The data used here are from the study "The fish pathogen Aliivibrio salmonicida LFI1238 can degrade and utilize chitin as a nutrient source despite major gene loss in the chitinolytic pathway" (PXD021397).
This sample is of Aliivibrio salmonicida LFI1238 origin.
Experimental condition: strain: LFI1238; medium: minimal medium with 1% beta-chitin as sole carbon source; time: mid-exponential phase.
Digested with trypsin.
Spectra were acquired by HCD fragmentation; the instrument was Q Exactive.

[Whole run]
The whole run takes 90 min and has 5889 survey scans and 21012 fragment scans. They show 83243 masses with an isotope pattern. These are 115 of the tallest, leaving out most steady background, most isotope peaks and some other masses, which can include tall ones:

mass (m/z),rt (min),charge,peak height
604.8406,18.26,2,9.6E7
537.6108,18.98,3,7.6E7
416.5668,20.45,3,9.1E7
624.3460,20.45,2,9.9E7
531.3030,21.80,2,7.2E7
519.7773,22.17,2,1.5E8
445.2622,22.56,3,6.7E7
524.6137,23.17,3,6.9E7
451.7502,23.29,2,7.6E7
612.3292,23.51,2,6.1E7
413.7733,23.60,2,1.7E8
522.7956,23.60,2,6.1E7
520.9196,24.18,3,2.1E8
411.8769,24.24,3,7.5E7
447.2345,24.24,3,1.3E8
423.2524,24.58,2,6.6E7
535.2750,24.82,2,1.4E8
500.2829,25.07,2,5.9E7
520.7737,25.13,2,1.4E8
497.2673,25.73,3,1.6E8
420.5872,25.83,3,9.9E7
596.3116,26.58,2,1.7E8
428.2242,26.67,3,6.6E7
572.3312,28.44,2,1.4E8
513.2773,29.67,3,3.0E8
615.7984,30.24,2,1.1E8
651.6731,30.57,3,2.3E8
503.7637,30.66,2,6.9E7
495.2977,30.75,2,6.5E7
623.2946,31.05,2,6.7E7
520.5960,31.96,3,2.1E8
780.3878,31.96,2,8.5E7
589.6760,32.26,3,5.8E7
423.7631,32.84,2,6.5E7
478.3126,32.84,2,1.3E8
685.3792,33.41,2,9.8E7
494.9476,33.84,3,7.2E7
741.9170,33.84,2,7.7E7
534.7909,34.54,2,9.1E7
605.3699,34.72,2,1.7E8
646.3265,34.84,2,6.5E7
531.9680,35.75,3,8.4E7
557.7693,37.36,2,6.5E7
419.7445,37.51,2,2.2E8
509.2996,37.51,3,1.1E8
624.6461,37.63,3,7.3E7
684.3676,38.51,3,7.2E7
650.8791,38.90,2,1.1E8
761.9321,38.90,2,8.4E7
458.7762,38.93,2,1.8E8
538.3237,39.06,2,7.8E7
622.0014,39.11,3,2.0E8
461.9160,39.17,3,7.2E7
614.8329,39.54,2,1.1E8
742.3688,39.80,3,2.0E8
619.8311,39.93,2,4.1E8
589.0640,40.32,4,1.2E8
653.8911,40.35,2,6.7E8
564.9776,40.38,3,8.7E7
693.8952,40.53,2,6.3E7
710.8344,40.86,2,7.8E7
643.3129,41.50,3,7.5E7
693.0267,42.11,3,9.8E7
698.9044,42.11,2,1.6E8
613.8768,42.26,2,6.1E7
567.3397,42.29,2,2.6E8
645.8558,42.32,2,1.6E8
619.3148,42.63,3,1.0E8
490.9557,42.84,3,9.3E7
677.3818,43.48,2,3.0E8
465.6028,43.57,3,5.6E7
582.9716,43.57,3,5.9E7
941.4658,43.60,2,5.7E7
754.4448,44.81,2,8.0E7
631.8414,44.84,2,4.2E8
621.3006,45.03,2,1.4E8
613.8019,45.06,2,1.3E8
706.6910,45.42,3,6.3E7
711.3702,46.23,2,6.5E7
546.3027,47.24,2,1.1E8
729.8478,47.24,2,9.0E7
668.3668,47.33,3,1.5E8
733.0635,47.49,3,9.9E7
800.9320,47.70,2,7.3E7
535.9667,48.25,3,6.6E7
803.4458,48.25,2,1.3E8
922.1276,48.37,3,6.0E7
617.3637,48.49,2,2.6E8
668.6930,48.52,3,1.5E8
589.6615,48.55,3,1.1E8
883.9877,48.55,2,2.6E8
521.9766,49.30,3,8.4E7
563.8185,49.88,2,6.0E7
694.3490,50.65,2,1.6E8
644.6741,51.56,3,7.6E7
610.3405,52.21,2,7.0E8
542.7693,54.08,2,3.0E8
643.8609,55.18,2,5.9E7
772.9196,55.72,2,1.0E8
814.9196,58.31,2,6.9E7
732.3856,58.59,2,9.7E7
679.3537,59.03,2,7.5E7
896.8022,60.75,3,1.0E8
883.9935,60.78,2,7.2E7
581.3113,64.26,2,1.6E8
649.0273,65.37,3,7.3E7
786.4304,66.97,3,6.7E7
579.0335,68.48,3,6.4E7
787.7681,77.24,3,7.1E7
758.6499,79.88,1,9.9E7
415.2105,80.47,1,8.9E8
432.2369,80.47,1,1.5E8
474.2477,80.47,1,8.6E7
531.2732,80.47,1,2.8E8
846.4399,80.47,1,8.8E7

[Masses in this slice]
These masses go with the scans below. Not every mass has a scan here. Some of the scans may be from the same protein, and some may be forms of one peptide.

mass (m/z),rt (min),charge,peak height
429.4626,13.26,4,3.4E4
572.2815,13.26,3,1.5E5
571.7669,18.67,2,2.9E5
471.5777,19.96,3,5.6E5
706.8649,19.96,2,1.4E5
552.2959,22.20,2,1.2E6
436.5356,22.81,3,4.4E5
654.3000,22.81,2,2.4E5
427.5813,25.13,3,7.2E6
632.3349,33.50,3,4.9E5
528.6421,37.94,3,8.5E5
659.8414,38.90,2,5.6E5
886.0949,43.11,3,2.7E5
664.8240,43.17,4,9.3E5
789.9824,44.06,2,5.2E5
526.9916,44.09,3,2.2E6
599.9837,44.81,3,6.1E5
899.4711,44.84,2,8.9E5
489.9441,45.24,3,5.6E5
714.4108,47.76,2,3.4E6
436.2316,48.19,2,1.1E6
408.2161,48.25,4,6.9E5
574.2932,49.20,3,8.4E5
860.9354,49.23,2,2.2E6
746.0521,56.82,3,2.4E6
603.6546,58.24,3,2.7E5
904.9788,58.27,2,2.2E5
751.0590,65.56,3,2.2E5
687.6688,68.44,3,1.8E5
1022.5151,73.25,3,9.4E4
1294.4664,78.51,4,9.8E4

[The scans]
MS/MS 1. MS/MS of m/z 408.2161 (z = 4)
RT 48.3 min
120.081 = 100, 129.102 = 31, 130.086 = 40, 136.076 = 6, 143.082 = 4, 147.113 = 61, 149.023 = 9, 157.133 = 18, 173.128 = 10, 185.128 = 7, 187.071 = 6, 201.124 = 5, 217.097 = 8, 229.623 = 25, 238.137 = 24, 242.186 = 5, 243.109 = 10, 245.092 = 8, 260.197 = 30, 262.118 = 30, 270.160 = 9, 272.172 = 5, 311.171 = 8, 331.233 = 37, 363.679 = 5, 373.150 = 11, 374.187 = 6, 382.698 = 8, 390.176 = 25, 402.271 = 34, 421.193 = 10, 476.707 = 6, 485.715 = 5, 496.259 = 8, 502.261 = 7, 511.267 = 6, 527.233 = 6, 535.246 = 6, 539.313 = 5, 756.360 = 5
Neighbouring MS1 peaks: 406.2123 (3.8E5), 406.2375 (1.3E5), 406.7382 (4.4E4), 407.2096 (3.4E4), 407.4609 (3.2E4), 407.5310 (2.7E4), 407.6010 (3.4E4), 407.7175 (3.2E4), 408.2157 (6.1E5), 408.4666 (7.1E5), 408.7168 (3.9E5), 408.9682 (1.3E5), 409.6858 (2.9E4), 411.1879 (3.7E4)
Putative peptide: QPQLDMAHAVHAAIK 75%
Protein: ATP-dependent DNA helicase YoaA (VSAL_I0911, B6EI14), if the peptide is right
Labelled peaks: y1 = 147.11; y2 = 260.20; y3 = 331.23; y4 = 402.27; y1-18 = 129.10; y1-17 = 130.09; y2-18 = 242.19

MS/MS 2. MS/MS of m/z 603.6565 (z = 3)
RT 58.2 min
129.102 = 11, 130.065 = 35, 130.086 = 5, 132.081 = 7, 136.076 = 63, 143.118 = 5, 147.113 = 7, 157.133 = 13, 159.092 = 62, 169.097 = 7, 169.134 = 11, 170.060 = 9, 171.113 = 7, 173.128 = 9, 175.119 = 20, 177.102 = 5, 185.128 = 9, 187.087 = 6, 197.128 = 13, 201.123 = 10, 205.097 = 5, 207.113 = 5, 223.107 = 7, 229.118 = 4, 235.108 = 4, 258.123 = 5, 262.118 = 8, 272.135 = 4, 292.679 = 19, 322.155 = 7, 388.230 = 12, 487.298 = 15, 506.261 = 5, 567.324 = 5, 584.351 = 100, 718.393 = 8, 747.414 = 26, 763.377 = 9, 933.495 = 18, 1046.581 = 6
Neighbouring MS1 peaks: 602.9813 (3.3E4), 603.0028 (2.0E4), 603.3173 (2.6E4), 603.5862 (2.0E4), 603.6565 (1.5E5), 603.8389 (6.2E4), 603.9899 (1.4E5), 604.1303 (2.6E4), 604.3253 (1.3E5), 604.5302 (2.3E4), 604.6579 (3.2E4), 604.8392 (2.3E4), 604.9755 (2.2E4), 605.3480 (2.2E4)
Putative peptide: WATGIYAIWYPVVNR 99%
Protein: Ribosomal RNA large subunit methyltransferase J (rlmJ, B6EP80)
Labelled peaks: y1 = 175.12; y3 = 388.23; y4 = 487.30; y5 = 584.35; y5^2+ = 292.68; y6 = 747.41; y7 = 933.50; y8 = 1046.58; b2 = 258.12; b7 = 763.38; y2-17 = 272.14; y5-17 = 567.32; GI-28 internal = 143.12; AI-28 internal = 157.13; PV-28 internal = 169.13; GI internal = 171.11; AI internal = 185.13; PV internal = 197.13; YA-28 internal = 207.11; YA internal = 235.11; imm. Y = 136.08; imm. W = 159.09

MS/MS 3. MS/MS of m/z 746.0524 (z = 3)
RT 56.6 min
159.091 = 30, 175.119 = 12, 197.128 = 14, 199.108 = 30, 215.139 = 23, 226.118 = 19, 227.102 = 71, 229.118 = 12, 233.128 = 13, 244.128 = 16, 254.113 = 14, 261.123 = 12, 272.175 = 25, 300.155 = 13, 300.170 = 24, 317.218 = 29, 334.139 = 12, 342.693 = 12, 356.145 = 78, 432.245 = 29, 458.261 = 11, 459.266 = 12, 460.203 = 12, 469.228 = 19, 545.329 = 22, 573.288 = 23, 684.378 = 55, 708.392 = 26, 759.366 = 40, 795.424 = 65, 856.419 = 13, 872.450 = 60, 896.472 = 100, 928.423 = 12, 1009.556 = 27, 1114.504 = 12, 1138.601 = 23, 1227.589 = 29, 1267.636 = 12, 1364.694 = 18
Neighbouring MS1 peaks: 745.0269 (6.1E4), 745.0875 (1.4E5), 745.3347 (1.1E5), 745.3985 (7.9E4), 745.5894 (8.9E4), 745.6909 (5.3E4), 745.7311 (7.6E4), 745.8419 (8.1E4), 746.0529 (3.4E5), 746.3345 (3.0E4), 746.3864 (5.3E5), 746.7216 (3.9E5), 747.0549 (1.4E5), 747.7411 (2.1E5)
Putative peptide: IWDKTDIPEEITSYLDAVK 99%
Protein: Ribosomal RNA large subunit methyltransferase J (rlmJ, B6EP80)
Labelled peaks: y3 = 317.22; y4 = 432.25; y5 = 545.33; y6 = 708.39; y7 = 795.42; y8 = 896.47; y9 = 1009.56; y10 = 1138.60; y11 = 1267.64; y12 = 1364.69; b2 = 300.17; b6 = 759.37; b7 = 872.45; b10 = 1227.59; a2 = 272.18; IT-18 internal = 197.13; PE-28 internal = 199.11; IT internal = 215.14; PE internal = 227.10; DI internal = 229.12; DK internal = 244.13; LDA internal = 300.16; PEE internal = 356.15; KTDI internal = 458.26; DKTD internal = 460.20; IPEE internal = 469.23; imm. W = 159.09

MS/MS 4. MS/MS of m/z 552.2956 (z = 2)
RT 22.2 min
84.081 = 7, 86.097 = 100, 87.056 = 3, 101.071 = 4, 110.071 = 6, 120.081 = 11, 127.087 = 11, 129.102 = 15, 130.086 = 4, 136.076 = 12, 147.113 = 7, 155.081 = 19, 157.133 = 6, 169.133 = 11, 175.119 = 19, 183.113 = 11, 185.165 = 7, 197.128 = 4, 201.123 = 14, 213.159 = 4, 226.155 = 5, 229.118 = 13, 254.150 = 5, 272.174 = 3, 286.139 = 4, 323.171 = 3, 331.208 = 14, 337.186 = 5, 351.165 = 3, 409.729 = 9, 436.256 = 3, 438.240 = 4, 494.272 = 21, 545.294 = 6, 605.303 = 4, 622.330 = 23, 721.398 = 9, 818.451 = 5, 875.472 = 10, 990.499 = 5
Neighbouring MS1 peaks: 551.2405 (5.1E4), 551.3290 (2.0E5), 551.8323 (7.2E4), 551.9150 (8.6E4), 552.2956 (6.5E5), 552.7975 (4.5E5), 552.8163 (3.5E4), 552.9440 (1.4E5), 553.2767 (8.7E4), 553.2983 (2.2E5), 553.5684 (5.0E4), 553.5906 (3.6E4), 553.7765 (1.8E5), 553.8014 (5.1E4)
Putative peptide: LDGPVQYGVR 99%
Protein: Phospholipase A1 (VSAL_I1995, B6EH96)
Labelled peaks: y1 = 175.12; y3 = 331.21; y4 = 494.27; y5 = 622.33; y6 = 721.40; y7 = 818.45; y7^2+ = 409.73; y8 = 875.47; y8^2+ = 438.24; y9 = 990.50; b2 = 229.12; b3 = 286.14; y5-17 = 605.30; a2 = 201.12; GP-28 internal = 127.09; GP internal = 155.08; PV-28 internal = 169.13; PV internal = 197.13; GPV internal = 254.15; imm. L/I = 86.10; imm. Q = 101.07; imm. Y = 136.08

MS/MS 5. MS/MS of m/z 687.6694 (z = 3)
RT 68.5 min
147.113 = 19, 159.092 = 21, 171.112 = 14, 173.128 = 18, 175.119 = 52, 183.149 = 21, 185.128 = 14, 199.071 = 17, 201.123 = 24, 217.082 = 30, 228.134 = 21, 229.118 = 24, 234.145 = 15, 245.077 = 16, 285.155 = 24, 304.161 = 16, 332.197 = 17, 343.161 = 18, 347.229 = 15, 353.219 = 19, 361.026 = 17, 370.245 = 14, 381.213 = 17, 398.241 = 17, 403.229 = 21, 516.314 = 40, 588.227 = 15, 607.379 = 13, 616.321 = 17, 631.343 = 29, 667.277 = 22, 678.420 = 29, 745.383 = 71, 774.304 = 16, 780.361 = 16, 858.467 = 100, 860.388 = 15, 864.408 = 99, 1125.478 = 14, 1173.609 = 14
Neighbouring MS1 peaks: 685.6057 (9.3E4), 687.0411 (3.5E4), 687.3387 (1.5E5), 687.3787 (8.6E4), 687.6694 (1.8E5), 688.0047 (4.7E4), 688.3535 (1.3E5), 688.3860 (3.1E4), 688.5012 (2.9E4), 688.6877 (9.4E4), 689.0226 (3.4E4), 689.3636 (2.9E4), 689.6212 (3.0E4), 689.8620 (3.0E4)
Putative peptide: TDNQEWIDTVLNDLVER at M+1 99%
Protein: Regulatory protein RecX (VSAL_II0944, B6ESK7)
Labelled peaks: y1 = 175.12; y2 = 304.16; y3 = 403.23; y4 = 516.31; y5 = 631.34; y6 = 745.38; y7 = 858.47; y10 = 1173.61; b2 = 217.08; b5 = 588.23; b6 = 774.30; b2-18 = 199.07; TV-28 internal = 173.13; TV internal = 201.12; LN internal = 228.13; ID internal = 229.12; LND internal = 343.16; imm. W = 159.09

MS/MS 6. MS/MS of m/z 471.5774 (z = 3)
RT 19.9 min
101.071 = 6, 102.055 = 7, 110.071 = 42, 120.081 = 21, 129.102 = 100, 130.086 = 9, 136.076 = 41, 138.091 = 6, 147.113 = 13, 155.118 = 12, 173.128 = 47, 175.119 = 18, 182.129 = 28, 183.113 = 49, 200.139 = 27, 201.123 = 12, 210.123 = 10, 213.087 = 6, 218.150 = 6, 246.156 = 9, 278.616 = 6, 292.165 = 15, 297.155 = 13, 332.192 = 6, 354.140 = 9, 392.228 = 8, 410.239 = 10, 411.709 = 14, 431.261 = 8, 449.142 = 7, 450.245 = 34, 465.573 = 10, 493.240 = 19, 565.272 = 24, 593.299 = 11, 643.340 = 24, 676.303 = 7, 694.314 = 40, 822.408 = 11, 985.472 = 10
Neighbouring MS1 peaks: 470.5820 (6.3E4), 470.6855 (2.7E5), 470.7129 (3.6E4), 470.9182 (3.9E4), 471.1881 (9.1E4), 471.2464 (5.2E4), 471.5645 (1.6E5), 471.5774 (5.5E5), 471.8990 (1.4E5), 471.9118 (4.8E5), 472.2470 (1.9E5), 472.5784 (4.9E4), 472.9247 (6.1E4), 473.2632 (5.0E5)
Putative peptide: QVSIYKEDGFAR 99%
Protein: Ribosomal RNA large subunit methyltransferase J (rlmJ, B6EP80)
Labelled peaks: y1 = 175.12; y2 = 246.16; y4 = 450.25; y5 = 565.27; y6 = 694.31; y7 = 822.41; y7^2+ = 411.71; y8 = 985.47; y8^2+ = 493.24; y10^2+ = 593.30; y6-18 = 676.30; b2-18 = 210.12; b3-18 = 297.16; b4-18 = 410.24; a1 = 101.07; a2 = 200.14; prec-18^3+ = 465.57; SI-28 internal = 173.13; SI-18 internal = 183.11; SI internal = 201.12; YK internal = 292.17; imm. E = 102.06; imm. F = 120.08; imm. Y = 136.08

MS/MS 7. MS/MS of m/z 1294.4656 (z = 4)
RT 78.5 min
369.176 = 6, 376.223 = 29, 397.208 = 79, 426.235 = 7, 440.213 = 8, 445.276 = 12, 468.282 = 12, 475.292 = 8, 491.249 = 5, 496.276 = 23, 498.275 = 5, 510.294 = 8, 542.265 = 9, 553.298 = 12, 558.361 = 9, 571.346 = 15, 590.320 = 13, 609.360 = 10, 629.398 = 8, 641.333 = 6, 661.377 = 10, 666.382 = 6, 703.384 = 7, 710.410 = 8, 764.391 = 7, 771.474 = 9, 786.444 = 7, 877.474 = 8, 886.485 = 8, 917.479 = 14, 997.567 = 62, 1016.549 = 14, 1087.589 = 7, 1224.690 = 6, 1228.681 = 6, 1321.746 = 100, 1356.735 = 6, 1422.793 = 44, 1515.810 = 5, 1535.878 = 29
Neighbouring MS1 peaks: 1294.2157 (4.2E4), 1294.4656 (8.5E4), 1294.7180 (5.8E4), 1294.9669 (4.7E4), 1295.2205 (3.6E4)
Putative peptide: none found

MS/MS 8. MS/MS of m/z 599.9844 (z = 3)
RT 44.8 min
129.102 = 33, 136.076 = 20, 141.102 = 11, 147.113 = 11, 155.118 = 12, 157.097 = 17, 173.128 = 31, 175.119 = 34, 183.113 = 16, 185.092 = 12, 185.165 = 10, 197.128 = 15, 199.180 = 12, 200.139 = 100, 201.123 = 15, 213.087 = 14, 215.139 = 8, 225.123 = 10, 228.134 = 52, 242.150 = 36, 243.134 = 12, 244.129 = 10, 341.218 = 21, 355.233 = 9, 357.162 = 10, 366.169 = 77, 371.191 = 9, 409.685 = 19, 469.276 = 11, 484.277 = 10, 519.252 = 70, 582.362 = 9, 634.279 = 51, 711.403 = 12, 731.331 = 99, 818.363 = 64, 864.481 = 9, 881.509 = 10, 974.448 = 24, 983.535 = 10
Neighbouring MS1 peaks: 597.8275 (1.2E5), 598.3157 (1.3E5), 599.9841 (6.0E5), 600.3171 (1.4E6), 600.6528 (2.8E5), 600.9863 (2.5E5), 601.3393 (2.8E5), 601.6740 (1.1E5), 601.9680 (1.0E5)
Putative peptide: NILQIELGVSPDTNER 99%
Protein: Ribosomal RNA large subunit methyltransferase J (rlmJ, B6EP80)
Labelled peaks: y1 = 175.12; y4 = 519.25; y5 = 634.28; y6 = 731.33; y6^2+ = 366.17; y7 = 818.36; y7^2+ = 409.69; y9 = 974.45; b2 = 228.13; b3 = 341.22; b4 = 469.28; b5 = 582.36; b6 = 711.40; b8 = 881.51; y6-18^2+ = 357.16; b8-17 = 864.48; a2 = 200.14; GV-28 internal = 129.10; GV internal = 157.10; SP internal = 185.09; PD internal = 213.09; IE-28 internal = 215.14; IE-18 internal = 225.12; LQ internal = 242.15; IE internal = 243.13; GVS internal = 244.13; ILQ internal = 355.23; QIE internal = 371.19; LQIE internal = 484.28

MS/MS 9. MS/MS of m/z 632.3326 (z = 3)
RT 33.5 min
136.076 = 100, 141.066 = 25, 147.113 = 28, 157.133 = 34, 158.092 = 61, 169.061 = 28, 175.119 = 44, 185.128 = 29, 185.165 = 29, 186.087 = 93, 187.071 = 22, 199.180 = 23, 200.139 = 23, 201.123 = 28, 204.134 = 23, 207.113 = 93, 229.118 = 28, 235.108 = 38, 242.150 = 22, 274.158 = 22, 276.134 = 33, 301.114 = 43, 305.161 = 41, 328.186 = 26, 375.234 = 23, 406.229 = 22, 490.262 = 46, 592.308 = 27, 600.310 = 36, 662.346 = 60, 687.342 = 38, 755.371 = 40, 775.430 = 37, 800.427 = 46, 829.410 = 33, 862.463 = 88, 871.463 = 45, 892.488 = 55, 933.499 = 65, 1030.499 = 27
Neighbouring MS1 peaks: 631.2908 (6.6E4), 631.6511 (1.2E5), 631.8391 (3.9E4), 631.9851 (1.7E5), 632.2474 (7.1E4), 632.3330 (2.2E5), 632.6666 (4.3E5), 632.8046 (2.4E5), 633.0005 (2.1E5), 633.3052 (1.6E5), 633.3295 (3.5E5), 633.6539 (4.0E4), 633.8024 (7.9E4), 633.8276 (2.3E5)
Putative peptide: NADIVIFNHALSPAQER 90%
Protein: GTPase HflX (hflX, B6EMQ6)
Labelled peaks: y1 = 175.12; y5 = 600.31; y6 = 687.34; y7 = 800.43; y8 = 871.46; b2 = 186.09; b3 = 301.11; b2-17 = 169.06; a2 = 158.09; DIV internal = 328.19
Probable second peptide in the scan: AGGFASLTADSLR/2 at m/z 633.33, with y3 = 375.23; y4 = 490.26; y6 = 662.35; y7 = 775.43; y8 = 862.46; y9 = 933.50

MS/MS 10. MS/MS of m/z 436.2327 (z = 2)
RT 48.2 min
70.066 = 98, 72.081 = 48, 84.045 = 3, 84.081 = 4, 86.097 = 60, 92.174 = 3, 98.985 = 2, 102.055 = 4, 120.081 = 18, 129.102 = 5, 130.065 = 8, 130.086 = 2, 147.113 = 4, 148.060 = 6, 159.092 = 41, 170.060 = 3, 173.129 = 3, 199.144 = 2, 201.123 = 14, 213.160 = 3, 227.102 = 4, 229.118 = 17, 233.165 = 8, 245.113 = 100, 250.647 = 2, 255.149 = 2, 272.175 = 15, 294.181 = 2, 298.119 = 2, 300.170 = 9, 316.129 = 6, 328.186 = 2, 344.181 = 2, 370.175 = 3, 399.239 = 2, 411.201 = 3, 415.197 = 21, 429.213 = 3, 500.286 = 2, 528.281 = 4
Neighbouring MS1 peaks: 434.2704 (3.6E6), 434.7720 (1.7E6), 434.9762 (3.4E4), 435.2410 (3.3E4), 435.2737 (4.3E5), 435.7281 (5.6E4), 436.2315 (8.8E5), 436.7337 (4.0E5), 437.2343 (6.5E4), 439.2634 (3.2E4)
Putative peptide: VEWIVPE 99%
Protein: Ribosomal RNA large subunit methyltransferase J (rlmJ, B6EP80)
Labelled peaks: y1 = 148.06; y2 = 245.11; y3 = 344.18; b2 = 229.12; b3 = 415.20; b4 = 528.28; y2-18 = 227.10; a2 = 201.12; a4 = 500.29; IV internal = 213.16; WI-28 internal = 272.18; EW-18 internal = 298.12; WI internal = 300.17; EW internal = 316.13; WIV internal = 399.24; EWI-18 internal = 411.20; EWI internal = 429.21; imm. P = 70.07; imm. V = 72.08; imm. E-18 = 84.05; imm. L/I = 86.10; imm. E = 102.06; imm. W = 159.09

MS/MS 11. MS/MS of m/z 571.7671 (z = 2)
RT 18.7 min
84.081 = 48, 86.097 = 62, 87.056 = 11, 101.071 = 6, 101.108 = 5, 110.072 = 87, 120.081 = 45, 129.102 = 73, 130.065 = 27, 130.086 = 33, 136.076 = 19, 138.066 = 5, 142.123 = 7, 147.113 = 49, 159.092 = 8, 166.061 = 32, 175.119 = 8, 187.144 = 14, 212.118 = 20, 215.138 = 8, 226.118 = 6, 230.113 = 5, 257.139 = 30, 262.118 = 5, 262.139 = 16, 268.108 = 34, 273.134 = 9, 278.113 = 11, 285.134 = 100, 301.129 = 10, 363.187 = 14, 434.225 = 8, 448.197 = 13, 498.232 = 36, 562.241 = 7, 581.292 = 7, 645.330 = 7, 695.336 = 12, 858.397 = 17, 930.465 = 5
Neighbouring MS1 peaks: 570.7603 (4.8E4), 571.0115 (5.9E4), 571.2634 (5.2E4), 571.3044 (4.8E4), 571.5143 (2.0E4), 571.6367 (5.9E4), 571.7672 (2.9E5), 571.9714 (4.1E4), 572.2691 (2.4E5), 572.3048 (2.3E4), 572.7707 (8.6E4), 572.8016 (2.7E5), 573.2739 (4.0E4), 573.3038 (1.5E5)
Putative peptide: FHYNFATDK 99%
Protein: Phospholipase A1 (VSAL_I1995, B6EH96)
Labelled peaks: y1 = 147.11; y2 = 262.14; y3 = 363.19; y4 = 434.23; y5 = 581.29; y6 = 695.34; y7 = 858.40; y8^2+ = 498.23; b2 = 285.13; b3 = 448.20; b4 = 562.24; y1-18 = 129.10; y1-17 = 130.09; a2 = 257.14; NF internal = 262.12; HY-28 internal = 273.13; YN internal = 278.11; HY internal = 301.13; imm. K-17 = 84.08; imm. N = 87.06; imm. K = 101.11; imm. H = 110.07; imm. F = 120.08; imm. Y = 136.08

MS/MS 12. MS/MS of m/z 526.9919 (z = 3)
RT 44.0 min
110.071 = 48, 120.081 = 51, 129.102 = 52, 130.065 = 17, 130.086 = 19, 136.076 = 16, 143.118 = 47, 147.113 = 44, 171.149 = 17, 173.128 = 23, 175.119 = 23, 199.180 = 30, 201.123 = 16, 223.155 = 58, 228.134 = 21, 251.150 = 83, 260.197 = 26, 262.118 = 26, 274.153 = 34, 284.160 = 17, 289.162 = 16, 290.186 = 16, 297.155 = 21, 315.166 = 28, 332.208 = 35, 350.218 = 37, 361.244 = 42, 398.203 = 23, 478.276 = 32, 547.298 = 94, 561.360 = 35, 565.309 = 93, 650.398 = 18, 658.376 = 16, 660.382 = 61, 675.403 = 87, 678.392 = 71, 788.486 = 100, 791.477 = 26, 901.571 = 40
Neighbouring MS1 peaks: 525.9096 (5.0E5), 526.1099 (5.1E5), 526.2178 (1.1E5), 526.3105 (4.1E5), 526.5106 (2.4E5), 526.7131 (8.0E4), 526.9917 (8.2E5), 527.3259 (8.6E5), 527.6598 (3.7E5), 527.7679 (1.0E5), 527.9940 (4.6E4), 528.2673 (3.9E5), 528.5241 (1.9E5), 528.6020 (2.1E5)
Putative peptide: HIVQSLILNSLTLK 99%
Protein: Ribosomal RNA large subunit methyltransferase J (rlmJ, B6EP80)
Labelled peaks: y1 = 147.11; y2 = 260.20; y3 = 361.24; y5 = 561.36; y6 = 675.40; y7 = 788.49; y8 = 901.57; b2 = 251.15; b3 = 350.22; b4 = 478.28; b5 = 565.31; b6 = 678.39; b7 = 791.48; b12^2+ = 660.38; y1-18 = 129.10; y1-17 = 130.09; y6-17 = 658.38; b3-18 = 332.21; b5-18 = 547.30; b5-18^2+ = 274.15; a2 = 223.16; a6 = 650.40; SL-28 internal = 173.13; SL internal = 201.12; VQ internal = 228.13; VQS-18 internal = 297.16; VQS internal = 315.17; imm. H = 110.07

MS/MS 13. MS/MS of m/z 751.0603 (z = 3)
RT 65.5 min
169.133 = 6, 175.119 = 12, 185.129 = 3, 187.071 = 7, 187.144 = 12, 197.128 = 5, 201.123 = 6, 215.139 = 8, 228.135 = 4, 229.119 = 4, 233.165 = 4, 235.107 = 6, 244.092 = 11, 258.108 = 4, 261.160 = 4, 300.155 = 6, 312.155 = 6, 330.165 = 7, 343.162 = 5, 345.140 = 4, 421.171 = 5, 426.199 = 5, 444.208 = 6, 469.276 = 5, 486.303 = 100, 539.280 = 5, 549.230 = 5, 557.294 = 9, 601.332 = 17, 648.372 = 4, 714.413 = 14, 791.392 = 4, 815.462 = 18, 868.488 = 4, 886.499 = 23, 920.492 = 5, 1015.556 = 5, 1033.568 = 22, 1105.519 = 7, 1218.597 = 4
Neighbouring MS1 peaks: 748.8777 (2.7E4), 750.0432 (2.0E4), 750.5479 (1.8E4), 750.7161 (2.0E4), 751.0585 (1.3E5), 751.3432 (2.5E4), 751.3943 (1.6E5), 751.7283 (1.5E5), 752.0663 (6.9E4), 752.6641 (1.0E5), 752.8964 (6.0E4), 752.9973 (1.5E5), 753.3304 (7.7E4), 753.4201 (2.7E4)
Putative peptide: ITDAGVYAADQLFATLDPTLR 99%
Protein: GTPase HflX (hflX, B6EMQ6)
Labelled peaks: y1 = 175.12; y4 = 486.30; y5 = 601.33; y6 = 714.41; y7 = 815.46; y8 = 886.50; y9 = 1033.57; b2 = 215.14; b3 = 330.17; b6 = 557.29; b8 = 791.39; b11 = 1105.52; b12 = 1218.60; y4-17 = 469.28; y8-18 = 868.49; y9-18 = 1015.56; b2-18 = 197.13; b3-18 = 312.16; b6-18 = 539.28; a2 = 187.14; DA internal = 187.07; LD-28 internal = 201.12; AGV internal = 228.14; LD internal = 229.12; LF-28 internal = 233.17; YA internal = 235.11; DQ internal = 244.09; AAD internal = 258.11; LF internal = 261.16; DAGV internal = 343.16; TDAG internal = 345.14; YAAD internal = 421.17

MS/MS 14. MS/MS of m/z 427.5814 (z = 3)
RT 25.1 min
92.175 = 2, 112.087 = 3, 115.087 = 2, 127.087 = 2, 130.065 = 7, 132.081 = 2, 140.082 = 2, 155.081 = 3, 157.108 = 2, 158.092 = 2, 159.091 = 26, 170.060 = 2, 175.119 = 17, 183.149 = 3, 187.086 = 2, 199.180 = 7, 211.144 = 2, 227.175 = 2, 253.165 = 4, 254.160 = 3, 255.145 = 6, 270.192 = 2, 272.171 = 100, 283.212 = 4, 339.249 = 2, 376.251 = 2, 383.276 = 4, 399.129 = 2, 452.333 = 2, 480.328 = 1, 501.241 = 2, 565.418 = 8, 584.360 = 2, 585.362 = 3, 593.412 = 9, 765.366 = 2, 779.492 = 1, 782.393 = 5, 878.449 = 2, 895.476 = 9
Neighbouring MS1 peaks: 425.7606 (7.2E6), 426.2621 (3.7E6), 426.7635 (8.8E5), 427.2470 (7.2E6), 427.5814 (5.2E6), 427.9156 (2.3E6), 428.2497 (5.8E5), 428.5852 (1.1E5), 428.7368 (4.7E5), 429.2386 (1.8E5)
Putative peptide: ILRPIWNDPR at M+1 90%
Protein: Exported protein (VSAL_I0373, B6ELJ6)
Labelled peaks: y1 = 175.12; y2 = 272.17; y4 = 501.24; b2 = 227.18; b3 = 383.28; b4 = 480.33; b5 = 593.41; b6 = 779.49; y1-18 = 157.11; y1-17 = 158.09; y2-18 = 254.16; y2-17 = 255.15; y6-18 = 782.39; a2 = 199.18; a4 = 452.33; a5 = 565.42; PI-28 internal = 183.15; PI internal = 211.14; LR internal = 270.19; imm. R-17 = 112.09; imm. W = 159.09

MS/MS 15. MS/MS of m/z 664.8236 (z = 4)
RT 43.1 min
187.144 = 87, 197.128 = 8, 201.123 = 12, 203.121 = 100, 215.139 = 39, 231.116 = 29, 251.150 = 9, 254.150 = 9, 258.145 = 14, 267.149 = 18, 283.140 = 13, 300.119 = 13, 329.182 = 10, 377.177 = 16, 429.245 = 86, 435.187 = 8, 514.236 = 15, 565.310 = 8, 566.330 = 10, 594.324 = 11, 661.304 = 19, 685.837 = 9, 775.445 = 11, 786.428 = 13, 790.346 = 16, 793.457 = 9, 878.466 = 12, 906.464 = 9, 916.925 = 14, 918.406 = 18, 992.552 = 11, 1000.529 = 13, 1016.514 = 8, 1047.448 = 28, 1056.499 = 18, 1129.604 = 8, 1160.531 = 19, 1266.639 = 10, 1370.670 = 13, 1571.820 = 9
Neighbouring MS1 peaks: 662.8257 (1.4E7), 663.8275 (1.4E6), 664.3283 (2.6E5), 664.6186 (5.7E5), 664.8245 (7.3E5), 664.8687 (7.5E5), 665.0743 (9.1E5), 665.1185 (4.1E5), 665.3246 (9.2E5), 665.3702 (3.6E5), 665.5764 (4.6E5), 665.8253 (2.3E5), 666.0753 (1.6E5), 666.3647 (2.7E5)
Putative peptide: MVLTELHPSDYPLLEQEFHSDR 90%
Protein: Ribosomal RNA large subunit methyltransferase J (rlmJ, B6EP80)
Labelled peaks: y3 = 377.18; y4 = 514.24; y5 = 661.30; y6 = 790.35; y7 = 918.41; y8 = 1047.45; y9 = 1160.53; y11 = 1370.67; y11^2+ = 685.84; y15^2+ = 916.93; b2 = 231.12; a2 = 203.12; PSD internal = 300.12

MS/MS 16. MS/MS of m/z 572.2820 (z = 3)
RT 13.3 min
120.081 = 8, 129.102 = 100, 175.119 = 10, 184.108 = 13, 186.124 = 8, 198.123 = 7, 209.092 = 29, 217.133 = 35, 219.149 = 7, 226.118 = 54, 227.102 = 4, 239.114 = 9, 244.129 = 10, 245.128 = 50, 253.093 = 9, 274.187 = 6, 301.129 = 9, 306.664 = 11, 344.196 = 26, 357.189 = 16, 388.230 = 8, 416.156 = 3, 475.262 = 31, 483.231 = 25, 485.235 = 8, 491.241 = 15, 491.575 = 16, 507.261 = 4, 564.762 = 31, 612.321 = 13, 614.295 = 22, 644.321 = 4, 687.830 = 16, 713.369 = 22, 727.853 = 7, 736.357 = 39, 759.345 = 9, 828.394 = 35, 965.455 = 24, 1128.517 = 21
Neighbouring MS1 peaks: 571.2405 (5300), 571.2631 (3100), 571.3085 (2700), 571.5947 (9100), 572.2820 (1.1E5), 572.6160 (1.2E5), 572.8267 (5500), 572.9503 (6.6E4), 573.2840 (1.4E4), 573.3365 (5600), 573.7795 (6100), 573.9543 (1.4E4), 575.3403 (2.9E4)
Putative peptide: DKPFVYHDTHSGVGR 99%
Protein: Ribosomal RNA large subunit methyltransferase J (rlmJ, B6EP80)
Labelled peaks: y1 = 175.12; y4 = 388.23; y5 = 475.26; y6 = 612.32; y6^2+ = 306.66; y7 = 713.37; y7^2+ = 357.19; y8 = 828.39; y9 = 965.46; y9^2+ = 483.23; y10 = 1128.52; y10^2+ = 564.76; y11^2+ = 614.30; y12^2+ = 687.83; y13^2+ = 736.36; y13^3+ = 491.24; b2 = 244.13; b2-18 = 226.12; b2-17 = 227.10; PF-28 internal = 217.13; TH internal = 239.11; PF internal = 245.13; HD internal = 253.09; YH internal = 301.13; PFV internal = 344.20; YHD internal = 416.16; PFVY internal = 507.26; PFVYH internal = 644.32; PFVYHD internal = 759.35; imm. F = 120.08; y13^3+ 13C = 491.58

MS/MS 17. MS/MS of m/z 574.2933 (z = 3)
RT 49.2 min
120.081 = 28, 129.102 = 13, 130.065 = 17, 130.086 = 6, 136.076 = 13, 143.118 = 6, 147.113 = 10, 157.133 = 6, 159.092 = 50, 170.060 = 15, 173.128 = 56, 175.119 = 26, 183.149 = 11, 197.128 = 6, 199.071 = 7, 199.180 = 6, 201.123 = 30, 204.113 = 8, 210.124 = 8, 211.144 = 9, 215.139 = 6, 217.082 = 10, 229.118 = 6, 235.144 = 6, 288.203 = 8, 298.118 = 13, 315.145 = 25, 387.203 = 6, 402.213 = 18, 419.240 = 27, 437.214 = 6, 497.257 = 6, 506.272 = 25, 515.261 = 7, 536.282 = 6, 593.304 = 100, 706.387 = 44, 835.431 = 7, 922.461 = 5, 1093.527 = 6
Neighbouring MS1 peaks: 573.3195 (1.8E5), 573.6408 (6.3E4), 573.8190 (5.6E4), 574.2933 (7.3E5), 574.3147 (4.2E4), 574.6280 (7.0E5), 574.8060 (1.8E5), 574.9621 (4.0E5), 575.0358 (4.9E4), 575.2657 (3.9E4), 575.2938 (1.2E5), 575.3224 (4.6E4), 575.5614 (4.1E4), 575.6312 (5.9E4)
Putative peptide: SLWQLGNSEISSPFR 99%
Protein: Phospholipase A1 (VSAL_I1995, B6EH96)
Labelled peaks: y1 = 175.12; y3 = 419.24; y3^2+ = 210.12; y4 = 506.27; y5 = 593.30; y6 = 706.39; y7 = 835.43; y8 = 922.46; y10 = 1093.53; b2 = 201.12; b3 = 387.20; b4 = 515.26; y3-17 = 402.21; a2 = 173.13; SE-18 internal = 199.07; SE internal = 217.08; WQ internal = 315.15; imm. F = 120.08; imm. W = 159.09

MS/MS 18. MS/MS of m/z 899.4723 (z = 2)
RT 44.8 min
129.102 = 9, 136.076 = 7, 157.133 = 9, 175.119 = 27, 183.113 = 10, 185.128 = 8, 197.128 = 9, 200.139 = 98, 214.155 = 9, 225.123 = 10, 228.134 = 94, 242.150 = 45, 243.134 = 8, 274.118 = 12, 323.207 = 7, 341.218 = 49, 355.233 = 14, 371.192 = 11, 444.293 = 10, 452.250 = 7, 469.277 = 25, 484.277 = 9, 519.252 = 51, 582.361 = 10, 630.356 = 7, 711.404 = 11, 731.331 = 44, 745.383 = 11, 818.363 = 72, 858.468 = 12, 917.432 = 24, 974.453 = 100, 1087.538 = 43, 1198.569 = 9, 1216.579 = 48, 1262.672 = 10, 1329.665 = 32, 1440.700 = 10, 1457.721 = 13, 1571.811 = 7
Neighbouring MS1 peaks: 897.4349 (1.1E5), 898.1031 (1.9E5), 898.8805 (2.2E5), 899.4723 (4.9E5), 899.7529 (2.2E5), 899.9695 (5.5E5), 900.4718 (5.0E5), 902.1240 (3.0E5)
Same neutral mass as scan 8, in a different charge state and at about the same time. The peaks in common include scan 8's b4, b5, b6, y1, y4, y6, y7 and y9.
Putative peptide: NILQIELGVSPDTNER 99%
Protein: Ribosomal RNA large subunit methyltransferase J (rlmJ, B6EP80)
Labelled peaks: y1 = 175.12; y4 = 519.25; y6 = 731.33; y7 = 818.36; y8 = 917.43; y9 = 974.45; y10 = 1087.54; y11 = 1216.58; y12 = 1329.67; y13 = 1457.72; b2 = 228.13; b3 = 341.22; b4 = 469.28; b5 = 582.36; b6 = 711.40; y11-18 = 1198.57; y13-17 = 1440.70; b3-18 = 323.21; b4-17 = 452.25; b12-17 = 1262.67; a2 = 200.14; LQ-28 internal = 214.16; IE-18 internal = 225.12; LQ internal = 242.15; IE internal = 243.13; ILQ internal = 355.23; QIE internal = 371.19; LQIE internal = 484.28

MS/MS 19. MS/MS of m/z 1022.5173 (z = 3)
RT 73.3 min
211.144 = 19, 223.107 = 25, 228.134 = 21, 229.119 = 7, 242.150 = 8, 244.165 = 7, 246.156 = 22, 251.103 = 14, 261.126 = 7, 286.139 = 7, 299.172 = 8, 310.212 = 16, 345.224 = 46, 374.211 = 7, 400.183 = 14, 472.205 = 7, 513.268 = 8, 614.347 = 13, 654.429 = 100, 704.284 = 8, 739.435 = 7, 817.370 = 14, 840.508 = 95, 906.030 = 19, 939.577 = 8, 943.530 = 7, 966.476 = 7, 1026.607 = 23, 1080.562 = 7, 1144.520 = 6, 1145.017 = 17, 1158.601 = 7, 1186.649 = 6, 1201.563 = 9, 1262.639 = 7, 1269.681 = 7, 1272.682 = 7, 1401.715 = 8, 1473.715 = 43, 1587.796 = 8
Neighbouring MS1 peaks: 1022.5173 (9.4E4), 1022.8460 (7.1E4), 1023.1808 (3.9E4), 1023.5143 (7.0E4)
Putative peptide: unassigned

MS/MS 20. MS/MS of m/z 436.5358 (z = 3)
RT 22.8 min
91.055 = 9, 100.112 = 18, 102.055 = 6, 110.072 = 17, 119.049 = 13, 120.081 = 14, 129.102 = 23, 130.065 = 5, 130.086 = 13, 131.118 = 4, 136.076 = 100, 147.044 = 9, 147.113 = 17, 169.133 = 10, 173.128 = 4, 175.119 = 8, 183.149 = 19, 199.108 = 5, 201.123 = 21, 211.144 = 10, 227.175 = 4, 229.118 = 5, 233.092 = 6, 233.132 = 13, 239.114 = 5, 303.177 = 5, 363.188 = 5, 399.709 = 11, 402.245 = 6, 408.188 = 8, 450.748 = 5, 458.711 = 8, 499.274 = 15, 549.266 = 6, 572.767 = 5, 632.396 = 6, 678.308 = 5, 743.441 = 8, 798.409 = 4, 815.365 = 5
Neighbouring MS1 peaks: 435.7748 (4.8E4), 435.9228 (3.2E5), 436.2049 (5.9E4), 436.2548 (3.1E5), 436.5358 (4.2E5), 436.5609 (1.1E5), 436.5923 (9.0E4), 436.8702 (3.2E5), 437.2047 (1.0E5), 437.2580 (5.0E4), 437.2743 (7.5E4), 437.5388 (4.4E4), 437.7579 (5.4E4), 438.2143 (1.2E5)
Putative peptide: YDLTHEWSEK 99%
Protein: Ribosomal RNA large subunit methyltransferase J (rlmJ, B6EP80)
Labelled peaks: y1 = 147.11; y3 = 363.19; y4 = 549.27; y5 = 678.31; y6 = 815.37; y6^2+ = 408.19; y7^2+ = 458.71; y9^2+ = 572.77; y1-18 = 129.10; y1-17 = 130.09; DL-28 internal = 201.12; DL internal = 229.12; TH internal = 239.11; imm. E = 102.06; imm. H = 110.07; imm. Y = 136.08

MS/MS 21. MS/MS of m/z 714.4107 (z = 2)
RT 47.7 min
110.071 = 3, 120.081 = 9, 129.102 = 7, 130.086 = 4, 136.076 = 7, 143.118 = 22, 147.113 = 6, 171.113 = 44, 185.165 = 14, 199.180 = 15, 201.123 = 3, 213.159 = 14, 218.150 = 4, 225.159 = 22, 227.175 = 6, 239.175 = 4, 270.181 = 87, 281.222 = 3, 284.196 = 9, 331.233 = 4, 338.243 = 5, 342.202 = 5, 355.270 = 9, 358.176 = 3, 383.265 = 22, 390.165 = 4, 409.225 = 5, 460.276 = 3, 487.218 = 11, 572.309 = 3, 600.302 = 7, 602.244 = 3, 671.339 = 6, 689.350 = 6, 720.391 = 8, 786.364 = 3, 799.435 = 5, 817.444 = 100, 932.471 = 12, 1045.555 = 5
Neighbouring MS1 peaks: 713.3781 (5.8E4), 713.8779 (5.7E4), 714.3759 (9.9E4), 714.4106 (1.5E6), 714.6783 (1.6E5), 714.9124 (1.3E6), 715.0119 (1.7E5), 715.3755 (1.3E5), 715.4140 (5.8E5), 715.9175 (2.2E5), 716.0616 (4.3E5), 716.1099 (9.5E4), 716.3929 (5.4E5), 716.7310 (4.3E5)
Putative peptide: GLVLIDPPYELAK 99%
Protein: Ribosomal RNA large subunit methyltransferase J (rlmJ, B6EP80)
Labelled peaks: y1 = 147.11; y2 = 218.15; y3 = 331.23; y4 = 460.28; y6 = 720.39; y7 = 817.44; y7^2+ = 409.23; y8 = 932.47; y9 = 1045.56; b2 = 171.11; b3 = 270.18; b4 = 383.27; y1-18 = 129.10; y1-17 = 130.09; y2-17 = 201.12; y7-18 = 799.44; a2 = 143.12; a4 = 355.27; LV-28 internal = 185.17; LI-28 internal = 199.18; LV internal = 213.16; LI internal = 227.18; LID internal = 342.20; PPY internal = 358.18; PYE internal = 390.17; PPYE internal = 487.22; PPYEL internal = 600.30; PPYELA internal = 671.34; imm. Y = 136.08

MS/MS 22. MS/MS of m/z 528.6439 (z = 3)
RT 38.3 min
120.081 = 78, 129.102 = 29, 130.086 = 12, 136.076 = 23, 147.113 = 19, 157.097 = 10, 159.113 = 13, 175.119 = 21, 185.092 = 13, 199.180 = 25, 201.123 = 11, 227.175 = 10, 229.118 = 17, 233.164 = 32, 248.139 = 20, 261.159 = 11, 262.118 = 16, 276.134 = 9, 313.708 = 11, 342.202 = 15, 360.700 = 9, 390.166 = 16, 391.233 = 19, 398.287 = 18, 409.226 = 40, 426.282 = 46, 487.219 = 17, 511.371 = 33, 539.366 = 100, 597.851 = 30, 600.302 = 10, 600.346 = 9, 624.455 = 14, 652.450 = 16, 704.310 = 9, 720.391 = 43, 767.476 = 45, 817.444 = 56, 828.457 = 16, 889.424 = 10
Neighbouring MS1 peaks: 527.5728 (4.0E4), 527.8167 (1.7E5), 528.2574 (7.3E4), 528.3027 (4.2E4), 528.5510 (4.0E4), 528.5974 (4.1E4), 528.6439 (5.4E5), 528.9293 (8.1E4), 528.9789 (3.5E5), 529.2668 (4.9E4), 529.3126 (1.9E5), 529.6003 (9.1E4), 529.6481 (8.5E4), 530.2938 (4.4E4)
Compared with scan 21, the neutral mass is about 156.10 Da heavier. Shared peaks include that scan's y1, y6, y7 and y7^2+. Shifted by that mass: scan 21's b3 to 426.28 (b4 here), b4 to 539.37 (b5 here).
Putative peptide: RGLVLIDPPYELAK 90%
Protein: Ribosomal RNA large subunit methyltransferase J (rlmJ, B6EP80)
Labelled peaks: y1 = 147.11; y6 = 720.39; y6^2+ = 360.70; y7 = 817.44; y7^2+ = 409.23; b4 = 426.28; b5 = 539.37; b6 = 652.45; b7 = 767.48; y1-18 = 129.10; y1-17 = 130.09; y2-17 = 201.12; a4 = 398.29; a5 = 511.37; a6 = 624.46; LI-28 internal = 199.18; LI internal = 227.18; ID internal = 229.12; LID internal = 342.20; PYE internal = 390.17; PPYE internal = 487.22; PPYEL internal = 600.30; imm. Y = 136.08

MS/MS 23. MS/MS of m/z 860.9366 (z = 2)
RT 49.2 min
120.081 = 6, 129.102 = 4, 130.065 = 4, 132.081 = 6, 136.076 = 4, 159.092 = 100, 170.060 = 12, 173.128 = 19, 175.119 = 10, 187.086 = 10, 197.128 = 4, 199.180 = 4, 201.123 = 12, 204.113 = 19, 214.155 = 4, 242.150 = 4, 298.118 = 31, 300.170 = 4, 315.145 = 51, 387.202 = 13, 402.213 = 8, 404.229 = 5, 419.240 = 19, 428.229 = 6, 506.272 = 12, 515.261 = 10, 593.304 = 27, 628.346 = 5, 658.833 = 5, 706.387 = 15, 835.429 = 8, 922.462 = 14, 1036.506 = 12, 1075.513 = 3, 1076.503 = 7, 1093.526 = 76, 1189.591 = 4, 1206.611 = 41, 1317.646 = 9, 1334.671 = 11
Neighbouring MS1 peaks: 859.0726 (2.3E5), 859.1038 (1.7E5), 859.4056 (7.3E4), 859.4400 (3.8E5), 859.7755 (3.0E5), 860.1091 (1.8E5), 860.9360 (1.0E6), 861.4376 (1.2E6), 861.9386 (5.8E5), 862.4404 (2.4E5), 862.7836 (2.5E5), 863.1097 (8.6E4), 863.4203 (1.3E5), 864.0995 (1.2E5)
Same neutral mass as scan 17, at another charge and at about the same time. Recurring here: that scan's y1, y3, y4, y5, y6, y7, y8 and y10.
Putative peptide: SLWQLGNSEISSPFR 99%
Protein: Phospholipase A1 (VSAL_I1995, B6EH96)
Labelled peaks: y1 = 175.12; y3 = 419.24; y4 = 506.27; y5 = 593.30; y6 = 706.39; y7 = 835.43; y8 = 922.46; y9 = 1036.51; y10 = 1093.53; y11 = 1206.61; y12 = 1334.67; b2 = 201.12; b3 = 387.20; b4 = 515.26; b5 = 628.35; y3-17 = 402.21; y10-18 = 1075.51; y10-17 = 1076.50; y11-17 = 1189.59; y12-17 = 1317.65; y12-18^2+ = 658.83; a2 = 173.13; QL-28 internal = 214.16; QL internal = 242.15; LW internal = 300.17; WQ internal = 315.15; LWQ internal = 428.23; imm. F = 120.08; imm. W = 159.09

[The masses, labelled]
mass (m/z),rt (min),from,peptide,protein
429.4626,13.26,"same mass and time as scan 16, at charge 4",DKPFVYHDTHSGVGR,rlmJ
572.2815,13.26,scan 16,DKPFVYHDTHSGVGR,rlmJ
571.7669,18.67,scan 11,FHYNFATDK,Phospholipase A1 (B6EH96)
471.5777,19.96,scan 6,QVSIYKEDGFAR,rlmJ
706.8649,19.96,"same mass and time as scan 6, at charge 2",QVSIYKEDGFAR,rlmJ
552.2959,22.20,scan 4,LDGPVQYGVR,Phospholipase A1 (B6EH96)
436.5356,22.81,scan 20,YDLTHEWSEK,rlmJ
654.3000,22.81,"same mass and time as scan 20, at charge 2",YDLTHEWSEK,rlmJ
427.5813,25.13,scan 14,ILRPIWNDPR at M+1,Exported protein (B6ELJ6)
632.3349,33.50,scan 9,NADIVIFNHALSPAQER,hflX
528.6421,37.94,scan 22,RGLVLIDPPYELAK,rlmJ
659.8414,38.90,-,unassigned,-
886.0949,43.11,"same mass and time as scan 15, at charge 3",MVLTELHPSDYPLLEQEFHSDR,rlmJ
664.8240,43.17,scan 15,MVLTELHPSDYPLLEQEFHSDR,rlmJ
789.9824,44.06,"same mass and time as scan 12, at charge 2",HIVQSLILNSLTLK,rlmJ
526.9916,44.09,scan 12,HIVQSLILNSLTLK,rlmJ
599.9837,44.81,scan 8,NILQIELGVSPDTNER,rlmJ
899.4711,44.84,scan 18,NILQIELGVSPDTNER,rlmJ
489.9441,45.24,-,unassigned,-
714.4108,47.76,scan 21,GLVLIDPPYELAK,rlmJ
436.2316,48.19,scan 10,VEWIVPE,rlmJ
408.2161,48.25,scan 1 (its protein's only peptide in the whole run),QPQLDMAHAVHAAIK (uncertain),"ATP-dependent DNA helicase YoaA (B6EI14), if the peptide is right (rests on one peptide)"
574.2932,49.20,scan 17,SLWQLGNSEISSPFR,Phospholipase A1 (B6EH96)
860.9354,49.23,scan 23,SLWQLGNSEISSPFR,Phospholipase A1 (B6EH96)
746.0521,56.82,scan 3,IWDKTDIPEEITSYLDAVK,rlmJ
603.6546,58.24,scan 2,WATGIYAIWYPVVNR,rlmJ
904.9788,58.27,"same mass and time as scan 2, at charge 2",WATGIYAIWYPVVNR,rlmJ
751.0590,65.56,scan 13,ITDAGVYAADQLFATLDPTLR,hflX
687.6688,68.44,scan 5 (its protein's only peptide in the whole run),TDNQEWIDTVLNDLVER at M+1,Regulatory protein RecX (B6ESK7) (rests on one peptide)
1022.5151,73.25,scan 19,unassigned,-
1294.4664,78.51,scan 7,unassigned,-

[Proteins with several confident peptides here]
- Scans 2, 3, 6, 8, 10, 12, 15, 16, 18, 20, 21 and 22: 11 peptides of Ribosomal RNA large subunit methyltransferase J (rlmJ, B6EP80). These scans cover residues 19-57, 68-86, 114-147, 158-171, 187-201, 218-233 and 273-279 of its 279 residues.
- Scans 4, 11, 17 and 23: 3 peptides of Phospholipase A1 (VSAL_I1995, B6EH96). These scans cover residues 88-102, 153-162 and 200-208 of its 257 residues.
- Scans 9 and 13: 2 peptides of GTPase HflX (hflX, B6EMQ6). These scans cover residues 74-90 and 217-237 of its 439 residues.